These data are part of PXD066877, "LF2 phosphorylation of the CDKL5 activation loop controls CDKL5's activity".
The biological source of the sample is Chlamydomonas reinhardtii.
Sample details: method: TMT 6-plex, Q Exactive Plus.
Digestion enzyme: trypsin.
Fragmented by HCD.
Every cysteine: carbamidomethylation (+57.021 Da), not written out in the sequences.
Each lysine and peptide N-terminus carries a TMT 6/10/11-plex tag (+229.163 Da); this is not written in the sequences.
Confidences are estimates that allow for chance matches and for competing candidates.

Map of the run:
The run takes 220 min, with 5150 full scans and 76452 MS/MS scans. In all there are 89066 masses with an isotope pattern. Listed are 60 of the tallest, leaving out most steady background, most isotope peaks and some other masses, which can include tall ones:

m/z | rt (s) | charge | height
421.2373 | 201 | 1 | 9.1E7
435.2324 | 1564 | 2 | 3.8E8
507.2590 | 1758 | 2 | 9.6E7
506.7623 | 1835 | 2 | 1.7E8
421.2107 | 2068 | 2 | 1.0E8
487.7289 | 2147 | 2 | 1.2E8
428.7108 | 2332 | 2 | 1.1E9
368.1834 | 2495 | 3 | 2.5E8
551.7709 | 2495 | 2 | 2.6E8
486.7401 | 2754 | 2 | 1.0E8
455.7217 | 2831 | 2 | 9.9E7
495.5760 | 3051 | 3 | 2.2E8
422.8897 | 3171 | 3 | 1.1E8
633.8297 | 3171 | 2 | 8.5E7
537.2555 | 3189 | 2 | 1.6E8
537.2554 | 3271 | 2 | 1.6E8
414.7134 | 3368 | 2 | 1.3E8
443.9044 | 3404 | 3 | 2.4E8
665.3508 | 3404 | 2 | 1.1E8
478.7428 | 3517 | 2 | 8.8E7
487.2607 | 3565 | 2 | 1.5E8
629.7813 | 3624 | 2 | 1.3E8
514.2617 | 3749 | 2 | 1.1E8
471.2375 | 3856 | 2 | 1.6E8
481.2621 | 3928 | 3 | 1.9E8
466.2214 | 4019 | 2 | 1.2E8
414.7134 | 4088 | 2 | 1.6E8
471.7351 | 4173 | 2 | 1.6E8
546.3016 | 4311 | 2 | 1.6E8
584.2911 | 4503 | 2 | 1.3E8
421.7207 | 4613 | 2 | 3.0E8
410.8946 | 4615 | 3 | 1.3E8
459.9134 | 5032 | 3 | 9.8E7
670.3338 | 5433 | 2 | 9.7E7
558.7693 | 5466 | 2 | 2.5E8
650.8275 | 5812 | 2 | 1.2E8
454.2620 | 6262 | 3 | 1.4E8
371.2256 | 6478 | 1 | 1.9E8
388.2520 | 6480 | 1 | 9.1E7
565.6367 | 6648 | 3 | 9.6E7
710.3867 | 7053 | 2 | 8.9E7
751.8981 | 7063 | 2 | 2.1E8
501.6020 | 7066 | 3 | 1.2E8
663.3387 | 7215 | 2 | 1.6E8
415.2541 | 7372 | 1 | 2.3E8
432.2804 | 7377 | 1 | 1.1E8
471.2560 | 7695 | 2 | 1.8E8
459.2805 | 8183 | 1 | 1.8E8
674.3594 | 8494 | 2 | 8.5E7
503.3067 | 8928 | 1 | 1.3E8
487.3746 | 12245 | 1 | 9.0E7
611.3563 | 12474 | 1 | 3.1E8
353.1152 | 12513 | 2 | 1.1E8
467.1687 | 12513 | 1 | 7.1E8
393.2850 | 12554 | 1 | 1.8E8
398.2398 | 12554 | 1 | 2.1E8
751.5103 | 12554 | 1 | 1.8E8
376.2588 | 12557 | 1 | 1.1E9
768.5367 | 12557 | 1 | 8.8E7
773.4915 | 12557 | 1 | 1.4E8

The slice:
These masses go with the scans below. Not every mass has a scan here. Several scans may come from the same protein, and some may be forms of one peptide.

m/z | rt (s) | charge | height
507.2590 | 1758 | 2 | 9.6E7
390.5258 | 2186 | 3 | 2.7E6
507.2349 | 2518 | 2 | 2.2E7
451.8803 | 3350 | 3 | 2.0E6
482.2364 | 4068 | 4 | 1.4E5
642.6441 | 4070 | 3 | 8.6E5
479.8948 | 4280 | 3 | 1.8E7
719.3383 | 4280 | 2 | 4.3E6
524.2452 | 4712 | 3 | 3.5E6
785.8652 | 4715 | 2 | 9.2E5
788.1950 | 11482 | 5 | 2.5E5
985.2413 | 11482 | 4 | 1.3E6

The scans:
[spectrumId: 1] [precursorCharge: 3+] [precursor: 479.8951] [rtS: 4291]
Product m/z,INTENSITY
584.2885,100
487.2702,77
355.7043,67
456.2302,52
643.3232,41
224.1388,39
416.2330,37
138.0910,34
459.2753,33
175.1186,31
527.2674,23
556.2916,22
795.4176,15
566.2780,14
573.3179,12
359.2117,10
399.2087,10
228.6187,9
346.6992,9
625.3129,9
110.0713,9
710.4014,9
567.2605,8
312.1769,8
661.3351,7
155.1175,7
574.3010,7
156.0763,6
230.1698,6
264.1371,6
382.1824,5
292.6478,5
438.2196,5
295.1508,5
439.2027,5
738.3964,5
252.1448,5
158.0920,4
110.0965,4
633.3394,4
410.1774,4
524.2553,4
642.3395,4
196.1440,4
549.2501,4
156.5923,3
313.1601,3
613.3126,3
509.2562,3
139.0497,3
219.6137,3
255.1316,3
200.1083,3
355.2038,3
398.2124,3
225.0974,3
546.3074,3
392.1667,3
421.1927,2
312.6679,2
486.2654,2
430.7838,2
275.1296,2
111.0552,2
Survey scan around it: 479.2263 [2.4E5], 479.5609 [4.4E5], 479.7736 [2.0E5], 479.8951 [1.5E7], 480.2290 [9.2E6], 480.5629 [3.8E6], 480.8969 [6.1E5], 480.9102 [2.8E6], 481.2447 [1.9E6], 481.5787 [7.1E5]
Peptide matches:
#1 EGASS(+79.97)IGAGSHR (confidence 95%)
Protein: Uncharacterized protein (CHLRE_01g009850v5, A0A2K3E5B7)
Ion assignments: y1 at 175.1186; y2 at 312.1769; y2(2+) at 156.5923; y3 at 399.2087; y3(2+) at 200.1083; y4 at 456.2302; y4(2+) at 228.6187; y5 at 527.2674; y5(2+) at 264.1371; y6 at 584.2885; y6(2+) at 292.6478; b1 at 359.2117; b2 at 416.2330; b3 at 487.2702; b4 at 574.3010; y1-NH3 at 158.0920; y2-NH3 at 295.1508; y3-NH3 at 382.1824; y4-H2O at 438.2196; y4-NH3 at 439.2027; y4-H2O(2+) at 219.6137; y5-H2O at 509.2562; y5-H2O(2+) at 255.1316; y6-H2O at 566.2780; y6-NH3 at 567.2605; b4-H2O at 556.2916; b5-H3PO4 at 643.3232; a3 at 459.2753; a4 at 546.3074; int(SH) at 225.0974; H immonium at 110.0713; whole tag at 230.1698

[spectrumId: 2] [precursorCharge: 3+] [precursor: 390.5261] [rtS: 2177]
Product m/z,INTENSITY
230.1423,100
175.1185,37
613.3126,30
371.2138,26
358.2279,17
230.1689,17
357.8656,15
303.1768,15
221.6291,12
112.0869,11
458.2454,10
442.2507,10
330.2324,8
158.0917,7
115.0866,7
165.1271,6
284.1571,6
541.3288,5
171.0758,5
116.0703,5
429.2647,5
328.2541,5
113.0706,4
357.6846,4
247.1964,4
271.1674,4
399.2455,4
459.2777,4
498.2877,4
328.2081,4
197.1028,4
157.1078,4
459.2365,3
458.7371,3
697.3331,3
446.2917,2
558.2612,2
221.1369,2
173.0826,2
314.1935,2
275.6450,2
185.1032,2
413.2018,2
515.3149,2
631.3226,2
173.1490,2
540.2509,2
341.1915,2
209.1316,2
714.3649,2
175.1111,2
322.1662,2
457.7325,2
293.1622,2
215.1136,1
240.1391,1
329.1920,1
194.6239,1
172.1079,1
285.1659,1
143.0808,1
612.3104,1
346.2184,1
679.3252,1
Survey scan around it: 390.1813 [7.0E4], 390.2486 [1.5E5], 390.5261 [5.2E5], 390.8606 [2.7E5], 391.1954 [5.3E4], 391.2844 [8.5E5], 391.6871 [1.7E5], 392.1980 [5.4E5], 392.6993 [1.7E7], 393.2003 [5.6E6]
Peptide matches:
#1 QAS(+79.97)DAGRR (confidence 99%)
Protein: Uncharacterized protein (CHLRE_01g009850v5, A0A2K3E5B7)
Ion assignments: y1 at 175.1185; y3(2+) at 194.6239; y4 at 459.2777; y4(2+) at 230.1423; b1 at 358.2279; b2 at 429.2647; y1-H2O at 157.1078; y1-NH3 at 158.0917; y2-NH3 at 314.1935; y3-NH3 at 371.2138; y4-NH3 at 442.2507; y4-NH3(2+) at 221.6291; y6-H3PO4(2+) at 322.1662; y7-H3PO4 at 714.3649; y7-H3PO4(2+) at 357.6846; b3-H3PO4 at 498.2877; b4-H3PO4 at 613.3126; a1 at 330.2324; parent-H3PO4(3+) at 357.8656; int(AGR) at 285.1659; R-NH3 immonium at 112.0869; whole tag at 230.1689

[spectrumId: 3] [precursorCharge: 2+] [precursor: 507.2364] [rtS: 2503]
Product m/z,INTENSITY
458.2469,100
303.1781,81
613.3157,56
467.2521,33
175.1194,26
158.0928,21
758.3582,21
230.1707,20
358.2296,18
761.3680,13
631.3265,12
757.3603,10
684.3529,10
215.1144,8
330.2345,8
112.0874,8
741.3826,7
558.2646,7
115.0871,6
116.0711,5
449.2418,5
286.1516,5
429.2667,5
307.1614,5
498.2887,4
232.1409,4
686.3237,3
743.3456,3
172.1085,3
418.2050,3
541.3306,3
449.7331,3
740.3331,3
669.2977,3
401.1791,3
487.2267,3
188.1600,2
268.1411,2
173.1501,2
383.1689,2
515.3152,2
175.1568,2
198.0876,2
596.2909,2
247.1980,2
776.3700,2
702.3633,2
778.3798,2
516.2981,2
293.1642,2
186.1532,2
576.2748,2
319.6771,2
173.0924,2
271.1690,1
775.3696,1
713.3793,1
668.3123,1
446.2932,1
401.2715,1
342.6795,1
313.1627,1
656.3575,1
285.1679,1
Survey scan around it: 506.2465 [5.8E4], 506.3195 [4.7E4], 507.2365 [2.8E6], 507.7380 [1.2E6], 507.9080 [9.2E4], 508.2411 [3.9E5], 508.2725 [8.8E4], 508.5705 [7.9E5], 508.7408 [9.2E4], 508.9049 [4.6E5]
Against scan 2, this peptide measures about 156.10 Da lighter. Recurring here: scan 2's b1, b2 and y1. Shifted by that mass: scan 2's y4 to 303.1781 (y3 here).
Peptide matches:
#1 QAS(+79.97)DAGR (confidence 99%)
Protein: Uncharacterized protein (CHLRE_01g009850v5, A0A2K3E5B7)
Ion assignments: y1 at 175.1194; y2 at 232.1409; y3 at 303.1781; y4 at 418.2050; b1 at 358.2296; b2 at 429.2667; y1-NH3 at 158.0928; y2-NH3 at 215.1144; y3-H2O at 285.1679; y3-NH3 at 286.1516; y4-NH3 at 401.1791; y5-H3PO4 at 487.2267; y6-H3PO4 at 558.2646; b3-H3PO4 at 498.2887; b4-H3PO4 at 613.3157; b5-H3PO4 at 684.3529; a1 at 330.2345; a2 at 401.2715; parent-H3PO4(2+) at 458.2469; R-NH3 immonium at 112.0874; whole tag at 230.1707

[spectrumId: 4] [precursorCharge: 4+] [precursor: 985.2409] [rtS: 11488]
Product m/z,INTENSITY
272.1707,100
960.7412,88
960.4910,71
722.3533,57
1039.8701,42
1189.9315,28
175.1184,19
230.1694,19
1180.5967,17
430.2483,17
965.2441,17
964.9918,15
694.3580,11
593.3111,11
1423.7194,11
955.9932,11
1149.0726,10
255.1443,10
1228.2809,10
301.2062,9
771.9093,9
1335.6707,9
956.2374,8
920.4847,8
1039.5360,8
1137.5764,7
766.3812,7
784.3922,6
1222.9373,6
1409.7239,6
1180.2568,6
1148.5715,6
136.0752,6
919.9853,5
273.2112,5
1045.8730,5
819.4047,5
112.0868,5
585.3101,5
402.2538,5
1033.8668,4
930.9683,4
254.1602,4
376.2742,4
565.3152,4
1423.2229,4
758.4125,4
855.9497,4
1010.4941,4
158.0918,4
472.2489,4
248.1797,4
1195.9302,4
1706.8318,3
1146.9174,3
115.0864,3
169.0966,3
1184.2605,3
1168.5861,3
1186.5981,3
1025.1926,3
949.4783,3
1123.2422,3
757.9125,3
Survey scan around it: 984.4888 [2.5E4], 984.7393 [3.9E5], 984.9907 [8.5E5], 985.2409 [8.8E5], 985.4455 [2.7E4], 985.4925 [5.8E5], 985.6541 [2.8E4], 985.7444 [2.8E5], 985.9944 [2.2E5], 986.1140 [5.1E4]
Peptide matches:
#1 AEYEPPPRPYLPAQASGGAGNLS(+79.97)YLSRPQSAEPR isolated at M+2 (confidence 40%)
#2 AEYEPPPRPYLPAQAS(+79.97)GGAGNLSYLSRPQSAEPR isolated at M+2 (confidence 35%)
#3 AEYEPPPRPYLPAQASGGAGNLSYLS(+79.97)RPQSAEPR isolated at M+2 (confidence 10%)
The fragments leave the site open.
Protein: Uncharacterized protein (CHLRE_01g009850v5, A0A2K3E5B7)
Ion assignments (best match): y1 at 175.1184; y2 at 272.1707; y4 at 472.2489; y7 at 784.3922; b1 at 301.2062; b2 at 430.2483; b3 at 593.3111; b4 at 722.3533; b5 at 819.4047; b8(2+) at 585.3101; b11(2+) at 771.9093; b13(2+) at 855.9497; b14(2+) at 919.9853; y1-NH3 at 158.0918; y2-H2O at 254.1602; y2-NH3 at 255.1443; y7-H2O at 766.3812; y9-NH3 at 1010.4941; y23-H3PO4(2+) at 1148.5715; a1 at 273.2112; a2 at 402.2538; a3 at 565.3152; a4 at 694.3580; int(PA) at 169.0966; R-NH3 immonium at 112.0868; Y immonium at 136.0752; whole tag at 230.1694; b14(2+)+i at 920.4847; y23-H3PO4(2+)+i at 1149.0726

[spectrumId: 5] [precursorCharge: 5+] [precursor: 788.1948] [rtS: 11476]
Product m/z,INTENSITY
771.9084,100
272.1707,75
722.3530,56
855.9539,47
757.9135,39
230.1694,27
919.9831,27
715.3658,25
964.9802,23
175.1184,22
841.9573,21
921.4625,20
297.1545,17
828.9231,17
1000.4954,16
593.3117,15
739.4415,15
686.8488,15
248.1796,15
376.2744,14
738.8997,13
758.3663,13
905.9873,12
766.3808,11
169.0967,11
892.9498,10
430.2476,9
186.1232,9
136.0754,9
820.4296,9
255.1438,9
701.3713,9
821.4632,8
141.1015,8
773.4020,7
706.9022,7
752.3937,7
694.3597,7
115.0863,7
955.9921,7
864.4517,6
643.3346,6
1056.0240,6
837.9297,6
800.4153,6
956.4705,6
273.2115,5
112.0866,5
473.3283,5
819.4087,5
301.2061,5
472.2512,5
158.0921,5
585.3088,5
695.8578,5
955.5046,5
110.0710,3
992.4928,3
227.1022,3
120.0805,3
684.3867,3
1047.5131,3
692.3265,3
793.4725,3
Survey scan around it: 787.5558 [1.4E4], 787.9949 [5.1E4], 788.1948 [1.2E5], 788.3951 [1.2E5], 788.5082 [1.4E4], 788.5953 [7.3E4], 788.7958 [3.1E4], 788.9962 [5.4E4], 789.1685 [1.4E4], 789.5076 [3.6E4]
Peptide matches:
#1 AEYEPPPRPYLPAQASGGAGNLSYLSRPQS(+79.97)AEPR isolated at M+1 (confidence 85%)
#2 AEYEPPPRPYLPAQASGGAGNLSYLS(+79.97)RPQSAEPR isolated at M+1 (confidence 15%)
The fragments leave the site open.
Protein: Uncharacterized protein (CHLRE_01g009850v5, A0A2K3E5B7)
Ion assignments (best match): y1 at 175.1184; y2 at 272.1707; y4 at 472.2512; y11(2+) at 692.3265; b1 at 301.2061; b2 at 430.2476; b3 at 593.3117; b4 at 722.3530; b5 at 819.4087; b8(2+) at 585.3088; b10(2+) at 715.3658; b11(2+) at 771.9084; b12(2+) at 820.4296; b13(2+) at 855.9539; b14(2+) at 919.9831; b15(2+) at 955.5046; y1-NH3 at 158.0921; y2-NH3 at 255.1438; y7-H3PO4 at 766.3808; y11-H3PO4(2+) at 643.3346; y12-H3PO4(2+) at 686.8488; y14-H3PO4(2+) at 800.4153; y15-H3PO4(2+) at 828.9231; y17-H3PO4(2+) at 892.9498; y18-H3PO4(2+) at 921.4625; y19-H3PO4(2+) at 964.9802; y20-H3PO4(2+) at 1000.4954; a1 at 273.2115; a4 at 694.3597; int(PA-CO) at 141.1015; int(PA) at 169.0967; int(EP) at 227.1022; int(PAQ) at 297.1545; R-NH3 immonium at 112.0866; Y immonium at 136.0754; whole tag at 230.1694

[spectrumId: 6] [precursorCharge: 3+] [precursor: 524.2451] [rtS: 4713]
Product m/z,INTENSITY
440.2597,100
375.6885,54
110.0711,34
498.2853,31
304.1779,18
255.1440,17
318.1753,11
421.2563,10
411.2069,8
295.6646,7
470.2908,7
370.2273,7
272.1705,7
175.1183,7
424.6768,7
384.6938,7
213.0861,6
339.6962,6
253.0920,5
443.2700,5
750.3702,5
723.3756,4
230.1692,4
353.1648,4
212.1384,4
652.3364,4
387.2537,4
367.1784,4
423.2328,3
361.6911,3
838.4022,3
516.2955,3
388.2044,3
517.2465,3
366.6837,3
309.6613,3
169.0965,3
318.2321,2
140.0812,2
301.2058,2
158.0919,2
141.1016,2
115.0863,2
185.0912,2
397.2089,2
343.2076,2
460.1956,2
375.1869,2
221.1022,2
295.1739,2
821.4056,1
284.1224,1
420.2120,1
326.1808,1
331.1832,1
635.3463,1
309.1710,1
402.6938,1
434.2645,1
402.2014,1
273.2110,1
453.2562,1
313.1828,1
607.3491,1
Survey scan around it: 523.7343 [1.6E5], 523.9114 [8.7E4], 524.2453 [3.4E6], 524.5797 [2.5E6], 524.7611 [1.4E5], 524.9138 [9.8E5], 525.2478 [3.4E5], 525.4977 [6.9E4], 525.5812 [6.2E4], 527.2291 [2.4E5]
Peptide matches:
#1 AS(+79.97)QHDAPDPAPR (confidence 99%)
Protein: Uncharacterized protein (CHLRE_01g009850v5, A0A2K3E5B7)
Ion assignments: y1 at 175.1183; y2 at 272.1705; y3 at 343.2076; y4 at 440.2597; y6 at 652.3364; y7 at 723.3756; y8 at 838.4022; b1 at 301.2058; b5(2+) at 424.6768; b6(2+) at 460.1956; y1-NH3 at 158.0919; y2-NH3 at 255.1440; y3-NH3 at 326.1808; y4-NH3 at 423.2328; b2-H3PO4 at 370.2273; b3-H3PO4 at 498.2853; b4-H3PO4 at 635.3463; b4-H3PO4(2+) at 318.1753; b5-H3PO4 at 750.3702; b5-H3PO4(2+) at 375.6885; b6-H3PO4 at 821.4056; b6-H3PO4(2+) at 411.2069; b8-H3PO4(2+) at 517.2465; a1 at 273.2110; int(AP-CO) at 141.1016; int(AP) at 169.0965; int(PD-CO) at 185.0912; int(PD) at 213.0861; int(HD) at 253.0920; int(DAP) at 284.1224; H immonium at 110.0711; whole tag at 230.1692

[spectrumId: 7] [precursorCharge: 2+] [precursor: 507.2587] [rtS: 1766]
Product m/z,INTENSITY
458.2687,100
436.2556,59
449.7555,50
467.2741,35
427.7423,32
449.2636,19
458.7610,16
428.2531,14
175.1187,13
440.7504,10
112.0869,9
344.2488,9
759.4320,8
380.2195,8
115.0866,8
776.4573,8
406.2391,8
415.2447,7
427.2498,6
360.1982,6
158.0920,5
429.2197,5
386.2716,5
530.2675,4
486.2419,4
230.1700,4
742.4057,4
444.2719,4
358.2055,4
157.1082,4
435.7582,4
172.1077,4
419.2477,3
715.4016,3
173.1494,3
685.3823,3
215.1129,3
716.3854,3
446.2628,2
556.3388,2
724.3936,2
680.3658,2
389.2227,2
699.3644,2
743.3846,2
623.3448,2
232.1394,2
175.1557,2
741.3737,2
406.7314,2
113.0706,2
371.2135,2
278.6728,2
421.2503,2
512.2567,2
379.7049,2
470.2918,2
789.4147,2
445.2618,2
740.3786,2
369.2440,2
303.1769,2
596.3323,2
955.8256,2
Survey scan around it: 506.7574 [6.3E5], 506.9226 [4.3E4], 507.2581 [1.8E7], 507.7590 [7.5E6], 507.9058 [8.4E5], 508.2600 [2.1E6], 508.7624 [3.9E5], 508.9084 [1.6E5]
Peptide matches:
#1 RTS(+79.97)GAGR (confidence 85%)
#2 RT(+79.97)SGAGR (confidence 15%)
The fragments leave the site open.
Protein: Uncharacterized protein (CHLRE_01g009850v5, A0A2K3E5B7)
Ion assignments (best match): y1 at 175.1187; y2 at 232.1394; y3 at 303.1769; y4 at 360.1982; b1 at 386.2716; y1-H2O at 157.1082; y1-NH3 at 158.0920; y2-NH3 at 215.1129; y5-H3PO4 at 429.2197; y6-H3PO4 at 530.2675; b2-NH3 at 470.2918; b3-H3PO4 at 556.3388; b6-H3PO4(2+) at 371.2135; parent-H3PO4(2+) at 458.2687; R-NH3 immonium at 112.0869; whole tag at 230.1700

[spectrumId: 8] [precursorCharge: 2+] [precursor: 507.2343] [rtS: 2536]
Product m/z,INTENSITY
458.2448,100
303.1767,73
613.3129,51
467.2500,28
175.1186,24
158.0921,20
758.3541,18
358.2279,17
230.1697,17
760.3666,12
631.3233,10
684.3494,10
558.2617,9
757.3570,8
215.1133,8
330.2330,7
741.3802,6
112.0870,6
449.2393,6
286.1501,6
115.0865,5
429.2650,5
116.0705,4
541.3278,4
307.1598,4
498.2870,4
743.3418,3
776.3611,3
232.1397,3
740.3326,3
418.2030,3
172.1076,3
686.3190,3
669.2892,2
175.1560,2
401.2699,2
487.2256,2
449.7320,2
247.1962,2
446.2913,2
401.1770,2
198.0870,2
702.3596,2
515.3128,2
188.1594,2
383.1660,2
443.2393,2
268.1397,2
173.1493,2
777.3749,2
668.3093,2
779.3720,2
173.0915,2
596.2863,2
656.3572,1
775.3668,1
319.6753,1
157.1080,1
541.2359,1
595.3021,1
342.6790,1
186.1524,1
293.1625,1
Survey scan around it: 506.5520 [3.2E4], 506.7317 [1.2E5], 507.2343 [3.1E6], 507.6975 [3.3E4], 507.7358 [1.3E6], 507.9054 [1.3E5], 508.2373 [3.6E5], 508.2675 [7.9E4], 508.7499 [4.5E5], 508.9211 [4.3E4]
The same precursor as scan 3. Shared peaks include that scan's b1, b2, y1, y2, y3 and y4.
Peptide matches:
#1 QAS(+79.97)DAGR (confidence 99%)
Protein: Uncharacterized protein (CHLRE_01g009850v5, A0A2K3E5B7)
Ion assignments: y1 at 175.1186; y2 at 232.1397; y3 at 303.1767; y4 at 418.2030; b1 at 358.2279; b2 at 429.2650; y1-H2O at 157.1080; y1-NH3 at 158.0921; y2-NH3 at 215.1133; y3-NH3 at 286.1501; y4-NH3 at 401.1770; y5-H3PO4 at 487.2256; y6-H3PO4 at 558.2617; b3-H3PO4 at 498.2870; b4-H3PO4 at 613.3129; b5-H3PO4 at 684.3494; a1 at 330.2330; a2 at 401.2699; parent-H3PO4(2+) at 458.2448; R-NH3 immonium at 112.0870; whole tag at 230.1697

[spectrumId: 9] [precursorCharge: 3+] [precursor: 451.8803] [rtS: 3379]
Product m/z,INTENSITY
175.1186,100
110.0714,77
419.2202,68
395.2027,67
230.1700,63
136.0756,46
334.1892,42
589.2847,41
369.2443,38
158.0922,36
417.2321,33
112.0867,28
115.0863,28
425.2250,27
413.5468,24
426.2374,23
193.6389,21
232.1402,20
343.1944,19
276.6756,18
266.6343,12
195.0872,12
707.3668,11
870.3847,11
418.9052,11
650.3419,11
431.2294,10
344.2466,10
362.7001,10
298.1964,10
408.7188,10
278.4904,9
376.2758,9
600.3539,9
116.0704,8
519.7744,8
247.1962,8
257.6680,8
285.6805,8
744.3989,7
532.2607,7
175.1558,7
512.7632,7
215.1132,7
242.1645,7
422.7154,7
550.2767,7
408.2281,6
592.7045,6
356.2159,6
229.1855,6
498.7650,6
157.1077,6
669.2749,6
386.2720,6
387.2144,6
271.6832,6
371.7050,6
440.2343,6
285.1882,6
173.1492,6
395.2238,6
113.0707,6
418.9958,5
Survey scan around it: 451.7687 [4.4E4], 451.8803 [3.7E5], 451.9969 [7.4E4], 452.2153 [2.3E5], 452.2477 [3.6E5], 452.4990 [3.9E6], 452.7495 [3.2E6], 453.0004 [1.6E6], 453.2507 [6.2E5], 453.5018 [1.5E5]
Peptide matches:
#1 RPS(+79.97)DGHYGR (confidence 99%)
Protein: Uncharacterized protein (CHLRE_01g009850v5, A0A2K3E5B7)
Ion assignments: y1 at 175.1186; y2 at 232.1402; y3 at 395.2027; y4 at 532.2607; y4(2+) at 266.6343; y5 at 589.2847; b1 at 386.2720; b1(2+) at 193.6389; b2(2+) at 242.1645; y1-H2O at 157.1077; y1-NH3 at 158.0922; y2-NH3 at 215.1132; y8-H3PO4 at 870.3847; b3-H3PO4(2+) at 276.6756; b4-H3PO4(2+) at 334.1892; b5-H3PO4(2+) at 362.7001; b6-H3PO4(2+) at 431.2294; b7-H3PO4(2+) at 512.7632; parent-H3PO4(3+) at 419.2202; int(GH) at 195.0872; H immonium at 110.0714; R-NH3 immonium at 112.0867; Y immonium at 136.0756; whole tag at 230.1700

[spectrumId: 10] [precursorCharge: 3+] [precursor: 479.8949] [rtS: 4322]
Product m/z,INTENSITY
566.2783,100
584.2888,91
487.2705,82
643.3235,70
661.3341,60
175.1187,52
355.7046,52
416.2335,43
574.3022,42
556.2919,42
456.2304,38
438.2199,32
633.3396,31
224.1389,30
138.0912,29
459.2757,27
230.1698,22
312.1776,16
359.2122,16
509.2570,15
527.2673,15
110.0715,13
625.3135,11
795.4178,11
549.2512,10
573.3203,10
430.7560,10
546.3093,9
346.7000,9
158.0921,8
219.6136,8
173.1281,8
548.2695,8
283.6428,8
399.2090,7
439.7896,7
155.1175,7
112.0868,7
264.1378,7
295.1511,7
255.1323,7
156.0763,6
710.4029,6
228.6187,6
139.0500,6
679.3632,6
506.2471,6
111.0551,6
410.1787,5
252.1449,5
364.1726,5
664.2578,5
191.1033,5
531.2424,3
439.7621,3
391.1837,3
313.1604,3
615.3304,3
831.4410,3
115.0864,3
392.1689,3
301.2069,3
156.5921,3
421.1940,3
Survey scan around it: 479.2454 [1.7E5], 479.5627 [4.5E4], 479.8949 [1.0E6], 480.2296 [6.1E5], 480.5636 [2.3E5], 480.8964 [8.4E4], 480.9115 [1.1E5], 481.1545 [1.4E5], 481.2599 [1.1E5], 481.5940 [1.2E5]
Same precursor as scan 1. A modification may sit on another residue here, which would move the fragments between the two sites. Shared peaks include scan 1's b1, b2, b3, b4, y1, y2 and y2(2+).
Peptide matches:
#1 EGASSIGAGS(+79.97)HR (confidence 98%)
Protein: Uncharacterized protein (CHLRE_01g009850v5, A0A2K3E5B7)
Ion assignments: y1 at 175.1187; y2 at 312.1776; y2(2+) at 156.5921; y6 at 664.2578; b1 at 359.2122; b2 at 416.2335; b3 at 487.2705; b4 at 574.3022; b5 at 661.3341; b7 at 831.4410; y1-NH3 at 158.0921; y2-NH3 at 295.1511; y3-H3PO4(2+) at 191.1033; y4-H3PO4 at 438.2199; y4-H3PO4(2+) at 219.6136; y5-H3PO4 at 509.2570; y5-H3PO4(2+) at 255.1323; y6-H3PO4 at 566.2783; y6-H3PO4(2+) at 283.6428; y7-H3PO4 at 679.3632; b4-H2O at 556.2919; b5-H2O at 643.3235; a3 at 459.2757; a4 at 546.3093; a5 at 633.3396; H immonium at 110.0715; R-NH3 immonium at 112.0868; whole tag at 230.1698

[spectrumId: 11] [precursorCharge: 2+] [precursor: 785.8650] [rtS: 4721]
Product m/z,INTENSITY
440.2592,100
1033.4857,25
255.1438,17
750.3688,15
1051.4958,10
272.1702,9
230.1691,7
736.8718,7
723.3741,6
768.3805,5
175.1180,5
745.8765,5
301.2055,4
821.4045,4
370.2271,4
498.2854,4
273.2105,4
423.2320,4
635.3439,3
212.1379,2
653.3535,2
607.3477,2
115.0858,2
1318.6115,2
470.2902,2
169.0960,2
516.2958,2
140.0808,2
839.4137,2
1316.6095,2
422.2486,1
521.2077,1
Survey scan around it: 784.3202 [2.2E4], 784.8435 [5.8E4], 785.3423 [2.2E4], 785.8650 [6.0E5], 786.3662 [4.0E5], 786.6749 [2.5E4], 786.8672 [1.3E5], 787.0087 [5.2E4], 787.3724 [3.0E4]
Same neutral mass as scan 6, in a different charge state and at about the same time. Recurring here: scan 6's b1, y1, y2, y4 and y7.
Peptide matches:
#1 AS(+79.97)QHDAPDPAPR (confidence 99%)
Protein: Uncharacterized protein (CHLRE_01g009850v5, A0A2K3E5B7)
Ion assignments: y1 at 175.1180; y2 at 272.1702; y4 at 440.2592; y7 at 723.3741; b1 at 301.2055; y2-NH3 at 255.1438; y4-H2O at 422.2486; y4-NH3 at 423.2320; b2-H3PO4 at 370.2271; b3-H3PO4 at 498.2854; b4-H3PO4 at 635.3439; b5-H3PO4 at 750.3688; b6-H3PO4 at 821.4045; b8-H3PO4 at 1033.4857; a1 at 273.2105; parent-H3PO4(2+) at 736.8718; int(AP) at 169.0960; whole tag at 230.1691

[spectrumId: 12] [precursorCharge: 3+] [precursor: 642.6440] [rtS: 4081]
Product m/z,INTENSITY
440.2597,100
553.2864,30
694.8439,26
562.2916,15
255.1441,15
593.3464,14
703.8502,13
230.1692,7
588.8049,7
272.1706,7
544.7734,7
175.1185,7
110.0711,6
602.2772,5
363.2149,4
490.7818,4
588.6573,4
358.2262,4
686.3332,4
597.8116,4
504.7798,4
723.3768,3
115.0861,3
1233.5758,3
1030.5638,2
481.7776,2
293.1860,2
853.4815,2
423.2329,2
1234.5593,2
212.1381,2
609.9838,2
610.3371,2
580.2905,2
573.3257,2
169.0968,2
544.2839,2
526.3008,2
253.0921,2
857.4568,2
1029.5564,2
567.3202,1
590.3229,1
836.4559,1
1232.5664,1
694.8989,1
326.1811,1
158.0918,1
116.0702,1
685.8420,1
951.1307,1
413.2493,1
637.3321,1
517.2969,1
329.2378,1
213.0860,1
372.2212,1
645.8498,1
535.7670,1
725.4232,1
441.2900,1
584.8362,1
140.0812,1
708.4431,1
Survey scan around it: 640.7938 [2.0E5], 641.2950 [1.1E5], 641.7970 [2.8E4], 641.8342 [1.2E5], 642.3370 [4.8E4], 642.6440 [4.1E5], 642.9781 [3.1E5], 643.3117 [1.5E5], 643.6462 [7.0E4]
Compared with scan 11, the neutral mass is about 355.19 Da heavier. The peaks in common include scan 11's y1, y2, y4 and y7.
Peptide matches:
#1 QARAS(+79.97)QHDAPDPAPR (confidence 99%)
Protein: Uncharacterized protein (CHLRE_01g009850v5, A0A2K3E5B7)
Ion assignments: y1 at 175.1185; y2 at 272.1706; y4 at 440.2597; y7 at 723.3768; b1 at 358.2262; b3(2+) at 293.1860; b8(2+) at 602.2772; y1-NH3 at 158.0918; y2-NH3 at 255.1441; y3-NH3 at 326.1811; y4-NH3 at 423.2329; b5-H3PO4 at 725.4232; b5-H3PO4(2+) at 363.2149; b6-H3PO4 at 853.4815; b8-H3PO4(2+) at 553.2864; b9-H3PO4(2+) at 588.8049; b10-H3PO4(2+) at 637.3321; b11-H3PO4(2+) at 694.8439; parent-H3PO4(3+) at 609.9838; int(AP) at 169.0968; int(PD) at 213.0860; int(HD) at 253.0921; H immonium at 110.0711; whole tag at 230.1692

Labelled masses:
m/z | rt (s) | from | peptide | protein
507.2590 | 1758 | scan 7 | RTS(+79.97)GAGR (site uncertain) | Uncharacterized protein (A0A2K3E5B7)
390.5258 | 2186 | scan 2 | QAS(+79.97)DAGRR | Uncharacterized protein (A0A2K3E5B7)
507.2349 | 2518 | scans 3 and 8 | QAS(+79.97)DAGR | Uncharacterized protein (A0A2K3E5B7)
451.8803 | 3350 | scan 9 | RPS(+79.97)DGHYGR | Uncharacterized protein (A0A2K3E5B7)
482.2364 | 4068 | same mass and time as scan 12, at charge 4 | QARAS(+79.97)QHDAPDPAPR | Uncharacterized protein (A0A2K3E5B7)
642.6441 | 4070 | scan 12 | QARAS(+79.97)QHDAPDPAPR | Uncharacterized protein (A0A2K3E5B7)
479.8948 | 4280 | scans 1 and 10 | EGASSIGAGS(+79.97)HR | Uncharacterized protein (A0A2K3E5B7)
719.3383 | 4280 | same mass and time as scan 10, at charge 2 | EGASSIGAGS(+79.97)HR | Uncharacterized protein (A0A2K3E5B7)
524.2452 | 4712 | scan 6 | AS(+79.97)QHDAPDPAPR | Uncharacterized protein (A0A2K3E5B7)
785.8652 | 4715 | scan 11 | AS(+79.97)QHDAPDPAPR | Uncharacterized protein (A0A2K3E5B7)
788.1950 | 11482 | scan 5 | AEYEPPPRPYLPAQASGGAGNLSYLSRPQS(+79.97)AEPR isolated at M+1 (site uncertain) | Uncharacterized protein (A0A2K3E5B7)
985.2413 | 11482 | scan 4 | AEYEPPPRPYLPAQASGGAGNLS(+79.97)YLSRPQSAEPR isolated at M+2 (site uncertain) | Uncharacterized protein (A0A2K3E5B7)

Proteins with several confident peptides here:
- Scans 1, 2, 3, 4, 5, 6, 7, 8, 9, 10, 11 and 12: 8 peptides of Uncharacterized protein (CHLRE_01g009850v5, A0A2K3E5B7). These scans cover residues 80-128, 171-184 and 304-324 of its 1216 residues.